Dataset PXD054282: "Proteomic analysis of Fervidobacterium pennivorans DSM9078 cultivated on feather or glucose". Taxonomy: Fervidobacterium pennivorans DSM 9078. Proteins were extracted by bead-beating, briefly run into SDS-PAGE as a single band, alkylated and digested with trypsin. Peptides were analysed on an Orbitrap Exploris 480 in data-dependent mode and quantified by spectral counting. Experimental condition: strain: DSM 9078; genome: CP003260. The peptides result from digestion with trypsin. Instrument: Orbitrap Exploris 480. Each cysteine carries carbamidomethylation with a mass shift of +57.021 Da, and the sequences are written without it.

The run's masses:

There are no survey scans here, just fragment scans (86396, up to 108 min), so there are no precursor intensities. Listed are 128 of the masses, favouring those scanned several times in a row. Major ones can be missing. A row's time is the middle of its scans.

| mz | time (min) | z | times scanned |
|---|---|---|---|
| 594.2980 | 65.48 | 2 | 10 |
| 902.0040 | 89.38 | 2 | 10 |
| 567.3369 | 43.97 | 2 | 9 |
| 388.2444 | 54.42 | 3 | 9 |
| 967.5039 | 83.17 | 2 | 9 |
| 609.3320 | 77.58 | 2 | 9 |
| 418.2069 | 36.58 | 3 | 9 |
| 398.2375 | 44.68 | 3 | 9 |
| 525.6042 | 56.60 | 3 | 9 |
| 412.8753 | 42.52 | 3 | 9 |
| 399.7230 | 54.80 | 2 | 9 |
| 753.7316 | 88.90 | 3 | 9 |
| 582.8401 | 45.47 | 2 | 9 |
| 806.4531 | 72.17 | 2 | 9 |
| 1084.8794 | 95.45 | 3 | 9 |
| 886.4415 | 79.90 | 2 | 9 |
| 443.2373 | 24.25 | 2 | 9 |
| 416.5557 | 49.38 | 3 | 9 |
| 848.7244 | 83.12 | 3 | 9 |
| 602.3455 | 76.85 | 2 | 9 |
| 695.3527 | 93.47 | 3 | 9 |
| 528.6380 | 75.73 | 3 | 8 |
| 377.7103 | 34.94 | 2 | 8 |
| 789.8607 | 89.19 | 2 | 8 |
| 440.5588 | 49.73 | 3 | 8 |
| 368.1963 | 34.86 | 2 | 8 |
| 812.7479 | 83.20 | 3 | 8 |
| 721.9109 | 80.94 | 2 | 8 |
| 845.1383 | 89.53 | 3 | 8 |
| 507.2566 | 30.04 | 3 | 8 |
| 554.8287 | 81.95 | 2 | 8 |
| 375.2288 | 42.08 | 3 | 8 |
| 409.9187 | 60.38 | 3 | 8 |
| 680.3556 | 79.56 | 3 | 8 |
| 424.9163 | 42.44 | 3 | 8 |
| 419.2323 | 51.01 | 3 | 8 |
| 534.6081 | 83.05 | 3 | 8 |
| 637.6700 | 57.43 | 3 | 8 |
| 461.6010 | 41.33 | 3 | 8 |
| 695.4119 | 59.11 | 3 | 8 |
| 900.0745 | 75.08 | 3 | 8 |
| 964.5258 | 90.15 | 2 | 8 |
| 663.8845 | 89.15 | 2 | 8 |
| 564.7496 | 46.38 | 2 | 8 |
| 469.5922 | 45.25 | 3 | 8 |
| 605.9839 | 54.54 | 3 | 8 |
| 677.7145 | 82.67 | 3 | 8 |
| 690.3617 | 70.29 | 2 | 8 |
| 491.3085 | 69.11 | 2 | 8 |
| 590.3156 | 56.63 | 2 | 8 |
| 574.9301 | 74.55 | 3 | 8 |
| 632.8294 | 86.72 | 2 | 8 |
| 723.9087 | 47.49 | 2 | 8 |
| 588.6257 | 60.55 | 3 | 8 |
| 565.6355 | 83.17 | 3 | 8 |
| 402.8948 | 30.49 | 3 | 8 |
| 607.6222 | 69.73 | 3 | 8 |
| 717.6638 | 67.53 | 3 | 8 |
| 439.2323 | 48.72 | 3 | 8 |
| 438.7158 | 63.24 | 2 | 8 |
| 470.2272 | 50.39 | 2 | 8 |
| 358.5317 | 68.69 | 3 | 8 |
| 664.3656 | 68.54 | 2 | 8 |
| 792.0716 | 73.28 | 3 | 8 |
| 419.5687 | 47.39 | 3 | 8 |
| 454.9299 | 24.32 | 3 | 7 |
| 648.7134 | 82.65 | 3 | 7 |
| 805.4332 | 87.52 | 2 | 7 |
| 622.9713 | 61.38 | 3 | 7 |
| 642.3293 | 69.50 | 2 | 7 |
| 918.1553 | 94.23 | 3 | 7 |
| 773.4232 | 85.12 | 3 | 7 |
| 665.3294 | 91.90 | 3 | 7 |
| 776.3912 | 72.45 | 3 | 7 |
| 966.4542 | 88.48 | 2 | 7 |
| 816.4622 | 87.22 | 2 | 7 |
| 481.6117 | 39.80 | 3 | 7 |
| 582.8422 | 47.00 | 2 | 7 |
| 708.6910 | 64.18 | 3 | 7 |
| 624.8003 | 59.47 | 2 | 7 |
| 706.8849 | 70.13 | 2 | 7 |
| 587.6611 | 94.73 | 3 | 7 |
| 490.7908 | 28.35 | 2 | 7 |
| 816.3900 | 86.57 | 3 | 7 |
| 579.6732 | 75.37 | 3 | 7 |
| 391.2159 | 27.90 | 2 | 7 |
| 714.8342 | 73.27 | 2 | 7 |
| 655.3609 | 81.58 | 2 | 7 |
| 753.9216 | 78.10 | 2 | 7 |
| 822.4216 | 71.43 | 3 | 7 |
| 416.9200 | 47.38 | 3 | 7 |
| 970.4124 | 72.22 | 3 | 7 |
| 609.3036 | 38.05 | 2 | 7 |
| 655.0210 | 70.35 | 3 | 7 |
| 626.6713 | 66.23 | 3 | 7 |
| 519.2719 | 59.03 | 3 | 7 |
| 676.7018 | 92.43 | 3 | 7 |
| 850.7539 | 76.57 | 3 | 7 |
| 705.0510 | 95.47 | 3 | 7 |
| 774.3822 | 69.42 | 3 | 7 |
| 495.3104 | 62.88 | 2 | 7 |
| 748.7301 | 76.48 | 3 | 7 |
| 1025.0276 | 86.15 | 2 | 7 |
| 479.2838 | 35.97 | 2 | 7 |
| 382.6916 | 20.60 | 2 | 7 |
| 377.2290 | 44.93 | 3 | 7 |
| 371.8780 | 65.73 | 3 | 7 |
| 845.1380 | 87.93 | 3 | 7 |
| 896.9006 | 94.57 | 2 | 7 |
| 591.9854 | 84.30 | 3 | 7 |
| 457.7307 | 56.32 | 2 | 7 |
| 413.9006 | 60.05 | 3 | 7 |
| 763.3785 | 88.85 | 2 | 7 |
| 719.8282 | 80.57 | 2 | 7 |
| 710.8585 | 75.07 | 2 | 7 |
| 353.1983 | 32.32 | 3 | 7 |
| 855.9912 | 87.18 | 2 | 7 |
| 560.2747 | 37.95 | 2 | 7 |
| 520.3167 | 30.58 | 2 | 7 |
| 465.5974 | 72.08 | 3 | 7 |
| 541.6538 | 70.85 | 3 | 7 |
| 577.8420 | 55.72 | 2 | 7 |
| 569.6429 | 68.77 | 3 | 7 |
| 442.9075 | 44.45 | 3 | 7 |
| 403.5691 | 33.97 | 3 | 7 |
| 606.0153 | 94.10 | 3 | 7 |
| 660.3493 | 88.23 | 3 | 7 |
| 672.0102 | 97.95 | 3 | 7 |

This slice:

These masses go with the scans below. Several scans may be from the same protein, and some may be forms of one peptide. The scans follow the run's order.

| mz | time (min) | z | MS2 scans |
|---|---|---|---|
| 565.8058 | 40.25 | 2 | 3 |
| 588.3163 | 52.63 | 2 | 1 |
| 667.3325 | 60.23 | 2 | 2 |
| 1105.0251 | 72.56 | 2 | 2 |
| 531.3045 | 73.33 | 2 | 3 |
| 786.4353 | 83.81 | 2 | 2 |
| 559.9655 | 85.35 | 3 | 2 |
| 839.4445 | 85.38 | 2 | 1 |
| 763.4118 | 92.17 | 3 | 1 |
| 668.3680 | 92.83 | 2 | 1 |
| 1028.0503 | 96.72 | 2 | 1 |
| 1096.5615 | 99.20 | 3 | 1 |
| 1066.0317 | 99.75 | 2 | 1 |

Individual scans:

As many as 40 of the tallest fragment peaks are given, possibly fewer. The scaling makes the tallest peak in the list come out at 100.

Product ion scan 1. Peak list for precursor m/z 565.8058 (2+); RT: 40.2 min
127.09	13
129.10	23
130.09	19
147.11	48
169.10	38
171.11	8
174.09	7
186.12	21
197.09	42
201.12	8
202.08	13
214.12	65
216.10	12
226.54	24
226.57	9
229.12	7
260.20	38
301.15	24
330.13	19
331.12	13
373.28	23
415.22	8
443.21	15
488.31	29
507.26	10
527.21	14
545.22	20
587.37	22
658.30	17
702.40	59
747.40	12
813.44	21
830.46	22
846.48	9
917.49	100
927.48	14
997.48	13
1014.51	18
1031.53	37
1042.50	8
Fragment ions:
- y1-H2O, 129.10
- y1-NH3, 130.09
- y1, 147.11
- internal-NS-CO, 174.09
- a2, 186.12
- b2-NH3, 197.09
- internal-DI-CO, 201.12
- internal-NS, 202.08
- b2, 214.12
- internal-SQ, 216.10
- internal-DI, 229.12
- y2, 260.20
- b3, 301.15
- internal-DVD, 330.13
- internal-SQD, 331.12
- y3, 373.28
- internal-DVDI, 443.21
- y4, 488.31
- y9-H2O++, 507.26
- b5-NH3, 527.21
- y5, 587.37
- y6, 702.40
- y7-NH3, 813.44
- y7, 830.46
- y8, 917.49
- y9-NH3, 1014.51
- y9, 1031.53
Match: VNSQDVDIIK - 0.99
Protein: Uncharacterized protein (Ferpe_1377, H9UD60)

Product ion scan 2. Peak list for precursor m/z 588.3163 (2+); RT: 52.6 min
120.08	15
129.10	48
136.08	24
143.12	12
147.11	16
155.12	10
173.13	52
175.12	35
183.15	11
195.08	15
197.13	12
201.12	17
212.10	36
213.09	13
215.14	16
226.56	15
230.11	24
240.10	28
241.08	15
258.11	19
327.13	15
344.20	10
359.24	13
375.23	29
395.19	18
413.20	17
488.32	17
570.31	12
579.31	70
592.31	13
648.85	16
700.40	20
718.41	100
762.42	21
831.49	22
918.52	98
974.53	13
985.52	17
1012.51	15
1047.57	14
Fragment ions:
- internal-SI-CO, 173.13
- y1, 175.12
- internal-TI-H2O, 197.13
- internal-SI, 201.12
- internal-TI, 215.14
- a2, 230.11
- b2-H2O, 240.10
- b2-NH3, 241.08
- b2, 258.11
- b3-H2O, 327.13
- y3, 375.23
- y4, 488.32
- precursor-H2O++, 579.31
- y6-H2O, 700.40
- y6, 718.41
- y7, 831.49
- y8, 918.52
- y9, 1047.57
Match: QESIETISLR - 0.99
Protein: Uncharacterized protein (Ferpe_1377, H9UD60)

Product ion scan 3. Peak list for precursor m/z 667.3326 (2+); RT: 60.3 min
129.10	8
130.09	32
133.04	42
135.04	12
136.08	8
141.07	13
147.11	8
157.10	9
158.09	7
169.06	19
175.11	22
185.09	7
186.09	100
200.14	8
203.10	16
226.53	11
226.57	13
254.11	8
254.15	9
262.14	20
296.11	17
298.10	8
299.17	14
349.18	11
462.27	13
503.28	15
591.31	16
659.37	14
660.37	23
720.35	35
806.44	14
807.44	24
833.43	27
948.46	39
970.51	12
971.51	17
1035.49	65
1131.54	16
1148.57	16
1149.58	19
Fragment ions:
- a2, 158.09
- b2-NH3, 169.06
- b2, 186.09
- b3, 299.17
- y3, 349.18
- y4, 462.27
- y5, 591.31
- y6, 720.35
- y7, 833.43
- y8, 948.46
- y9, 1035.49
- y10-NH3, 1131.54
- y10, 1148.57
- y10 isotope, 1149.58
Match: ANLSDIEELSSR - 0.99
Protein: Uncharacterized protein (Ferpe_1377, H9UD60)

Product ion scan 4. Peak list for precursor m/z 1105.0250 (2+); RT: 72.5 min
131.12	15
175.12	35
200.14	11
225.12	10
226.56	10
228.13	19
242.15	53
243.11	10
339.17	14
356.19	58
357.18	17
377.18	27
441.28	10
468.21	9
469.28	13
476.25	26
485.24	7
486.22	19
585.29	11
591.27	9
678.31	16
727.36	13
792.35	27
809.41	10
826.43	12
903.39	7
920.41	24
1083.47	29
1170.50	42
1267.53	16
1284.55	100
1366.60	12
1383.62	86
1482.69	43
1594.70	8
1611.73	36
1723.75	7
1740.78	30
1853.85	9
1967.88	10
Fragment ions:
- y1, 175.12
- internal-NL-CO, 200.14
- b2-NH3, 225.12
- internal-NL, 228.13
- b2, 242.15
- internal-QN, 243.11
- b3-NH3, 339.17
- b3, 356.19
- y3, 377.18
- a4, 441.28
- b4, 469.28
- y4, 476.25
- internal-QNLE, 485.24
- internal-NLEE, 486.22
- y5, 591.27
- y6, 678.31
- b6, 727.36
- y7, 792.35
- b7-NH3, 809.41
- b7, 826.43
- y8-NH3, 903.39
- y8, 920.41
- y9, 1083.47
- y10, 1170.50
- y11-NH3, 1267.53
- y11, 1284.55
- y12-NH3, 1366.60
- y12, 1383.62
- y13, 1482.69
- y14-NH3, 1594.70
- y14, 1611.73
- y15-NH3, 1723.75
- y15, 1740.78
- y16, 1853.85
- y17, 1967.88
Match: LQNLEEVVNSYQNSDVSDR - 0.99
Protein: Uncharacterized protein (Ferpe_1377, H9UD60)

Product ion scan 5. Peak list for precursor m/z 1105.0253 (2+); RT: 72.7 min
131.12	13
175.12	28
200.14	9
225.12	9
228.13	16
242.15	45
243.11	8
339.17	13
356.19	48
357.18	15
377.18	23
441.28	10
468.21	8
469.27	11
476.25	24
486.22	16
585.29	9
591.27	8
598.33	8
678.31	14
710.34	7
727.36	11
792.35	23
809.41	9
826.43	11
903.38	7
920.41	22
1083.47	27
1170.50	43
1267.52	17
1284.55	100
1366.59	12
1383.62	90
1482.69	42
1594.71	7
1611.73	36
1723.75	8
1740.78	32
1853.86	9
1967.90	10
Same precursor as scan 4 and at about the same time. Shared peaks include that scan's y10, y11, y12, y13, y14, y15, y16 and y17.
Fragment ions:
- y1, 175.12
- internal-NL-CO, 200.14
- b2-NH3, 225.12
- internal-NL, 228.13
- b2, 242.15
- internal-QN, 243.11
- b3-NH3, 339.17
- b3, 356.19
- internal-NLE, 357.18
- y3, 377.18
- a4, 441.28
- b4, 469.27
- y4, 476.25
- internal-NLEE, 486.22
- y5, 591.27
- y6, 678.31
- b6-NH3, 710.34
- b6, 727.36
- y7, 792.35
- b7-NH3, 809.41
- b7, 826.43
- y8-NH3, 903.38
- y8, 920.41
- y9, 1083.47
- y10, 1170.50
- y11-NH3, 1267.52
- y11, 1284.55
- y12-NH3, 1366.59
- y12, 1383.62
- y13, 1482.69
- y14-NH3, 1594.71
- y14, 1611.73
- y15-NH3, 1723.75
- y15, 1740.78
- y16, 1853.86
- y17, 1967.90
Match: LQNLEEVVNSYQNSDVSDR - 0.99
Protein: Uncharacterized protein (Ferpe_1377, H9UD60)

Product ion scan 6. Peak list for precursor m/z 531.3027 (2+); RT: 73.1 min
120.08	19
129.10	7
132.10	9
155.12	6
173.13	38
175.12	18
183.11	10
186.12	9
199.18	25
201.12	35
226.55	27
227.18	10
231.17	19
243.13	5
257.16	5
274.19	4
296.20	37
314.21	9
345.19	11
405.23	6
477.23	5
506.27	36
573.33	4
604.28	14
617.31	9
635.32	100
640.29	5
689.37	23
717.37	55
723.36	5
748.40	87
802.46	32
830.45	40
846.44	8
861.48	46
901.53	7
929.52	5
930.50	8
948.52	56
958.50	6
Fragment ions:
- a2, 173.13
- y1, 175.12
- b2-H2O, 183.11
- internal-LI-CO, 199.18
- b2, 201.12
- internal-LI, 227.18
- internal-IE, 243.13
- y2-NH3, 257.16
- y2, 274.19
- b3-H2O, 296.20
- b3, 314.21
- y3, 405.23
- y4, 506.27
- y5-H2O, 617.31
- y5, 635.32
- y6, 748.40
- y7, 861.48
- y8-H2O, 930.50
- y8, 948.52
Match: LSLIETMVR - 0.99
Protein: Uncharacterized protein (Ferpe_1377, H9UD60)

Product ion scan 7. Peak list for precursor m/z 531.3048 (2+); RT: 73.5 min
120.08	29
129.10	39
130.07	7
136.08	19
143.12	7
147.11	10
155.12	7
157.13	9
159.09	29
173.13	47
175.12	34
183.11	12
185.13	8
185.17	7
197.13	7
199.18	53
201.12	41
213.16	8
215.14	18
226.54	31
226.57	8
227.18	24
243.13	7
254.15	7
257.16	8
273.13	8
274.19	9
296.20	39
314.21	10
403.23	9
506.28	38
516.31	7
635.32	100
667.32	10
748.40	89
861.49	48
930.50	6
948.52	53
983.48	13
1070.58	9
The same precursor as scan 6 and at about the same time. Recurring here: scan 6's b3, y1, y2, y4, y5, y6, y7 and y8.
Fragment ions:
- a2, 173.13
- y1, 175.12
- b2-H2O, 183.11
- internal-LI-CO, 199.18
- b2, 201.12
- internal-IE-CO, 215.14
- internal-LI, 227.18
- internal-IE, 243.13
- y2-NH3, 257.16
- y2, 274.19
- b3-H2O, 296.20
- b3, 314.21
- y4, 506.28
- y5, 635.32
- y6, 748.40
- y7, 861.49
- y8-H2O, 930.50
- y8, 948.52
Match: LSLIETMVR - 0.99
Protein: Uncharacterized protein (Ferpe_1377, H9UD60)

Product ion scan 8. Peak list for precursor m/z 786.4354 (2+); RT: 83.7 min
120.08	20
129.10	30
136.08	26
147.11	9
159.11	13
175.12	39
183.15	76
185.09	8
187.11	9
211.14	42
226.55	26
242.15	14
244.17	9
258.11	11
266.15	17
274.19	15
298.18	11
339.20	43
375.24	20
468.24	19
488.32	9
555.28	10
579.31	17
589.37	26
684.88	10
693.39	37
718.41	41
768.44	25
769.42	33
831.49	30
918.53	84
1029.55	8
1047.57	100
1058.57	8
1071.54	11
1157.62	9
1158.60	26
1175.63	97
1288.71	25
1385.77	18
Compared with scan 2, the neutral mass is about 396.24 Da heavier. Shared peaks include that scan's y1, y3, y4, y6, y7, y8 and y9.
Fragment ions:
- a2, 159.11
- y1, 175.12
- internal-PL-CO, 183.15
- internal-SP, 185.09
- b2, 187.11
- internal-PL, 211.14
- internal-LQ, 242.15
- internal-QE, 258.11
- b3-H2O, 266.15
- internal-SPL, 298.18
- internal-PLQ, 339.20
- y3, 375.24
- internal-PLQE, 468.24
- y4, 488.32
- internal-PLQES, 555.28
- y10-H2O++, 579.31
- y5, 589.37
- y12-NH3++, 684.88
- y12++, 693.39
- y6, 718.41
- y7, 831.49
- y8, 918.53
- y9-H2O, 1029.55
- y9, 1047.57
- y10-H2O, 1157.62
- y10-NH3, 1158.60
- y10, 1175.63
- y11, 1288.71
- y12, 1385.77
Match: VSPLQESIETISLR - 0.99
Protein: Uncharacterized protein (Ferpe_1377, H9UD60)

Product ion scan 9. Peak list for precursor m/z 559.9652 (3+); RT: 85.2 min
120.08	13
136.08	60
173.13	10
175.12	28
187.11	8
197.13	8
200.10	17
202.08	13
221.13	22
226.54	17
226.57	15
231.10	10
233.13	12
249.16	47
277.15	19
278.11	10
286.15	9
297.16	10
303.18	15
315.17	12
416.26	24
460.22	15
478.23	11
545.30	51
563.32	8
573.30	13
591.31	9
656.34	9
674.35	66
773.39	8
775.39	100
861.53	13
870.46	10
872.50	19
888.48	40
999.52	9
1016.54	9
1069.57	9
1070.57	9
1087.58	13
Fragment ions:
- immonium Y, 136.08
- y1, 175.12
- internal-AQ, 200.10
- internal-NS, 202.08
- internal-TE, 231.10
- a2, 249.16
- b2, 277.15
- internal-YN, 278.11
- y2-NH3, 286.15
- internal-NSI-H2O, 297.16
- y2, 303.18
- internal-NSI, 315.17
- y3, 416.26
- b4-H2O, 460.22
- b4, 478.23
- y4, 545.30
- a5, 563.32
- b5-H2O, 573.30
- b5, 591.31
- y5-H2O, 656.34
- y5, 674.35
- b7-NH3, 773.39
- y6, 775.39
- y7-H2O, 870.46
- y7, 888.48
- y8-NH3, 999.52
- y8, 1016.54
- y9-H2O, 1069.57
- y9-H2O isotope, 1070.57
- y9, 1087.58
Match: LYNSIAQLTEELQR - 0.99
Protein: Uncharacterized protein (Ferpe_1377, H9UD60)

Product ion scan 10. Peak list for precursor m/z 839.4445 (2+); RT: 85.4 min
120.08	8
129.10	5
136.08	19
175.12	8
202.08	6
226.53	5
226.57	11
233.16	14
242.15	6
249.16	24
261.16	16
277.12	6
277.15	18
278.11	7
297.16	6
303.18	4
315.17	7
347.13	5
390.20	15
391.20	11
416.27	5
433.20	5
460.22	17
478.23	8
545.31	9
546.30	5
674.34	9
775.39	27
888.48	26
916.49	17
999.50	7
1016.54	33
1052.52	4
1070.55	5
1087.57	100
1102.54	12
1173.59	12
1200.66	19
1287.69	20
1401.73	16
The same neutral mass as scan 9, in a different charge state and at about the same time. Recurring here: scan 9's y2, y3, y4, y5, y6, y7, y8 and y9.
Fragment ions:
- immonium Y, 136.08
- y1, 175.12
- internal-NS, 202.08
- internal-QL, 242.15
- a2, 249.16
- b2, 277.15
- internal-YN, 278.11
- internal-NSI-H2O, 297.16
- y2, 303.18
- internal-NSI, 315.17
- b3, 391.20
- y3, 416.27
- b4-H2O, 460.22
- b4, 478.23
- y4, 545.31
- y5, 674.34
- y6, 775.39
- y7, 888.48
- y8-NH3, 999.50
- y8, 1016.54
- y9-NH3, 1070.55
- y9, 1087.57
- y10, 1200.66
- y11, 1287.69
- y12, 1401.73
Match: LYNSIAQLTEELQR - 0.99
Protein: Uncharacterized protein (Ferpe_1377, H9UD60)
Likely co-fragmented peptide: IFEIAGEPFNLNSPK, charge 2, m/z 838.44; its peaks: b2 261.16, b3 390.20, y8 916.49, y10 1102.54, y11 1173.59

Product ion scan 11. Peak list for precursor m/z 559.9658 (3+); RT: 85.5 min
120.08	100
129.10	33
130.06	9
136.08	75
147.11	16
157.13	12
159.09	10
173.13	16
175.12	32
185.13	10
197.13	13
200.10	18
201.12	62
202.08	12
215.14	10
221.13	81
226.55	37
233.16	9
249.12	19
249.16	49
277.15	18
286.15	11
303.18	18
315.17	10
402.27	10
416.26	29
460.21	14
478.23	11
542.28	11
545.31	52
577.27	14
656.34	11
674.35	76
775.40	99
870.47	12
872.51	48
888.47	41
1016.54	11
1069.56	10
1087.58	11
The same neutral mass as scan 10, in a different charge state and at about the same time. Recurring here: scan 10's y2, y3, y4, y5, y6, y7, y8 and y9.
Fragment ions:
- immonium Y, 136.08
- internal-IA-CO, 157.13
- internal-SI-CO, 173.13
- y1, 175.12
- internal-IA, 185.13
- internal-LT-H2O, 197.13
- internal-AQ, 200.10
- internal-SI, 201.12
- internal-NS, 202.08
- internal-LT, 215.14
- a2, 249.16
- b2, 277.15
- y2-NH3, 286.15
- y2, 303.18
- internal-NSI, 315.17
- y3, 416.26
- b4-H2O, 460.21
- b4, 478.23
- y4, 545.31
- y5-H2O, 656.34
- y5, 674.35
- y6, 775.40
- y7-H2O, 870.47
- y7, 888.47
- y8, 1016.54
- y9-H2O, 1069.56
- y9, 1087.58
Match: LYNSIAQLTEELQR - 0.99
Protein: Uncharacterized protein (Ferpe_1377, H9UD60)

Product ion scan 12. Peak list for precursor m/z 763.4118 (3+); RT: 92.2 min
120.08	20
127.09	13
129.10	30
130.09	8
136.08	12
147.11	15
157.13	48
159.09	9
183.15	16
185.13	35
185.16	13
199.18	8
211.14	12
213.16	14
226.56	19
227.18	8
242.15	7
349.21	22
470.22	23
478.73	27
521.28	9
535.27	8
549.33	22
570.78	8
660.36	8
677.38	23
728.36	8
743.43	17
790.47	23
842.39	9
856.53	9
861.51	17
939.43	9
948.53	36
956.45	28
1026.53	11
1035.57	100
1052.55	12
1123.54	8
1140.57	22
Fragment ions:
- y1-H2O, 129.10
- y1-NH3, 130.09
- y1, 147.11
- a2, 157.13
- internal-PL-CO, 183.15
- b2, 185.13
- internal-PL, 211.14
- internal-LQ, 242.15
- y3, 349.21
- y5, 549.33
- b10++, 570.78
- y6-NH3, 660.36
- y6, 677.38
- internal-PLKEEM, 728.36
- y7, 790.47
- y8, 861.51
- y9, 948.53
- b9, 1026.53
- y10, 1035.57
- y19++, 1052.55
- b10-NH3, 1123.54
- b10, 1140.57
Match: IAPLKEEMNNISSALQSITTK - 0.99
Protein: Uncharacterized protein (Ferpe_1377, H9UD60)

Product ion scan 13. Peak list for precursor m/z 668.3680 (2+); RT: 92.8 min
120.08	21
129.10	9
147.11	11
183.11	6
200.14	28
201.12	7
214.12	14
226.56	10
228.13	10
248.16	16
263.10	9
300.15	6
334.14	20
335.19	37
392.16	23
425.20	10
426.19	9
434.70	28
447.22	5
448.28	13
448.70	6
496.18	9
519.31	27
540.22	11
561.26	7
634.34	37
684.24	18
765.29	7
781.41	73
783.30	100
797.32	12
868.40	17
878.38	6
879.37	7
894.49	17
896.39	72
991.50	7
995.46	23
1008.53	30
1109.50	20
Fragment ions:
- immonium F, 120.08
- y1-H2O, 129.10
- y1, 147.11
- a2, 201.12
- y2, 248.16
- internal-DAL, 300.15
- internal-FDA, 334.14
- y3, 335.19
- internal-IFDA, 447.22
- y4, 448.28
- y5, 519.31
- y6, 634.34
- y7, 781.41
- y8, 894.49
- y9-NH3, 991.50
- y9, 1008.53
Match: DIVNIFDALSTK - 0.90
Protein: Uncharacterized protein (Ferpe_1377, H9UD60)

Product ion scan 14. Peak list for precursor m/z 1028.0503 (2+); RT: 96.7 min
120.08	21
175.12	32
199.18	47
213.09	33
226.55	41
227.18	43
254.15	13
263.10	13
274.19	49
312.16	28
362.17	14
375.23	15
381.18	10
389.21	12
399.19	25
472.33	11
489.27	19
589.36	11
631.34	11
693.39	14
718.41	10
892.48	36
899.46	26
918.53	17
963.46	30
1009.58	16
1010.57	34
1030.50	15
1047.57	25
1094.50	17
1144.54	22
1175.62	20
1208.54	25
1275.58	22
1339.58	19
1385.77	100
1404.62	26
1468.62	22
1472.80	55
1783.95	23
Compared with scan 8, the neutral mass is about 483.23 Da heavier. The peaks in common include that scan's y3, y5, y6, y8, y9, y10, y12 and y12++.
Fragment ions:
- y1, 175.12
- b3-H2O, 254.15
- internal-PDV, 312.16
- y3, 375.23
- internal-PDVS, 399.19
- y5, 589.36
- y12++, 693.39
- y6, 718.41
- y16++, 892.48
- y8, 918.53
- y9, 1047.57
- y10, 1175.62
- y12, 1385.77
- y13, 1472.80
- y16, 1783.95
Match: ASIPDVSPLQESIETISLR - 0.99
Protein: Uncharacterized protein (Ferpe_1377, H9UD60)

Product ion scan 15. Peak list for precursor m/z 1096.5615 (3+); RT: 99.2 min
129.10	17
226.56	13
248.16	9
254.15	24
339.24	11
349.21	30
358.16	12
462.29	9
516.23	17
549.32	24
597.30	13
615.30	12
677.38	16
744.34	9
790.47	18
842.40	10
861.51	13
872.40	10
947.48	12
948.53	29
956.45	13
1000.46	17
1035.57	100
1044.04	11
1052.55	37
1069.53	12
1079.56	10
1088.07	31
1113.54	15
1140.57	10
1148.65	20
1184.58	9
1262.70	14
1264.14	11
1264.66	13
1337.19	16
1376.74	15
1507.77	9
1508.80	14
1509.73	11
Compared with scan 12, the neutral mass is about 999.45 Da heavier. Recurring here: that scan's y3, y5, y6, y7, y8, y9, y10 and y19++. Shifted by that mass: that scan's b2 to 1184.58 (b11 here).
Fragment ions:
- y1-H2O, 129.10
- y2, 248.16
- b3-H2O, 254.15
- internal-PLK, 339.24
- y3, 349.21
- internal-LED, 358.16
- y4, 462.29
- b5, 516.23
- y5, 549.32
- b6, 615.30
- y6, 677.38
- b7, 744.34
- y7, 790.47
- y8, 861.51
- b8, 872.40
- y17++, 947.48
- y9, 948.53
- b9, 1000.46
- y10, 1035.57
- y19-NH3++, 1044.04
- y19++, 1052.55
- y20-NH3++, 1079.56
- y20++, 1088.07
- b10, 1113.54
- y11, 1148.65
- b11, 1184.58
- y12, 1262.70
- y24++, 1337.19
- y13, 1376.74
- y14, 1507.77
Match: ASLEDVEQQIAPLKEEMNNISSALQSITTK - 0.99
Protein: Uncharacterized protein (Ferpe_1377, H9UD60)

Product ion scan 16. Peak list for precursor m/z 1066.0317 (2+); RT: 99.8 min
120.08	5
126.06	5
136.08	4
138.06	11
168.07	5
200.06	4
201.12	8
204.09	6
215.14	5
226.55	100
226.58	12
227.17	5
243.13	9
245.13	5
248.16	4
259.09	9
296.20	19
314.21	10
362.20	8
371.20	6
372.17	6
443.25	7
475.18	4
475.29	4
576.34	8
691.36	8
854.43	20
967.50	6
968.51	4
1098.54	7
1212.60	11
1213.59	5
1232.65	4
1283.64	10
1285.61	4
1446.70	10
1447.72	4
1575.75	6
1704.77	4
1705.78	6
Fragment ions:
- immonium Y, 136.08
- b2, 201.12
- y2, 248.16
- b3-H2O, 296.20
- b3, 314.21
- y3, 362.20
- internal-LEE, 372.17
- internal-SLLE, 443.25
- y4, 475.29
- y5, 576.34
- y6, 691.36
- y7, 854.43
- y8, 967.50
- y9, 1098.54
- y10, 1212.60
- y11, 1283.64
- y12, 1446.70
- y13, 1575.75
- y14, 1704.77
- y14 isotope, 1705.78
Match: ISLLEEYANMIYDTLNTK - 0.99
Protein: Uncharacterized protein (Ferpe_1377, H9UD60)

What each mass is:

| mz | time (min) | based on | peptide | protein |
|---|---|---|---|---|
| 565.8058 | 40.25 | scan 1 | VNSQDVDIIK | Uncharacterized protein (H9UD60) |
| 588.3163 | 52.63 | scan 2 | QESIETISLR | Uncharacterized protein (H9UD60) |
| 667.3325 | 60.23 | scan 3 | ANLSDIEELSSR | Uncharacterized protein (H9UD60) |
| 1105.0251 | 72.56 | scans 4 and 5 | LQNLEEVVNSYQNSDVSDR | Uncharacterized protein (H9UD60) |
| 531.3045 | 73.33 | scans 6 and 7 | LSLIETMVR | Uncharacterized protein (H9UD60) |
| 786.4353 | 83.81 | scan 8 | VSPLQESIETISLR | Uncharacterized protein (H9UD60) |
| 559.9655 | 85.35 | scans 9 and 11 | LYNSIAQLTEELQR | Uncharacterized protein (H9UD60) |
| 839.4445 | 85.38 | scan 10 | LYNSIAQLTEELQR | Uncharacterized protein (H9UD60) |
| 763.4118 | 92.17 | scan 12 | IAPLKEEMNNISSALQSITTK | Uncharacterized protein (H9UD60) |
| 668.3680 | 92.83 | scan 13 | DIVNIFDALSTK | Uncharacterized protein (H9UD60) |
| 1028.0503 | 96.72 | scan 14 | ASIPDVSPLQESIETISLR | Uncharacterized protein (H9UD60) |
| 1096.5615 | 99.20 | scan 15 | ASLEDVEQQIAPLKEEMNNISSALQSITTK | Uncharacterized protein (H9UD60) |
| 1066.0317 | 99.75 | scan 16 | ISLLEEYANMIYDTLNTK | Uncharacterized protein (H9UD60) |

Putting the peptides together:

- Scans 1, 2, 3, 4, 5, 6, 7, 8, 9, 10, 11, 12, 13, 14, 15 and 16: 12 peptides of Uncharacterized protein (Ferpe_1377, H9UD60). These scans cover residues 198-216, 223-337 and 342-350 of its 358 residues.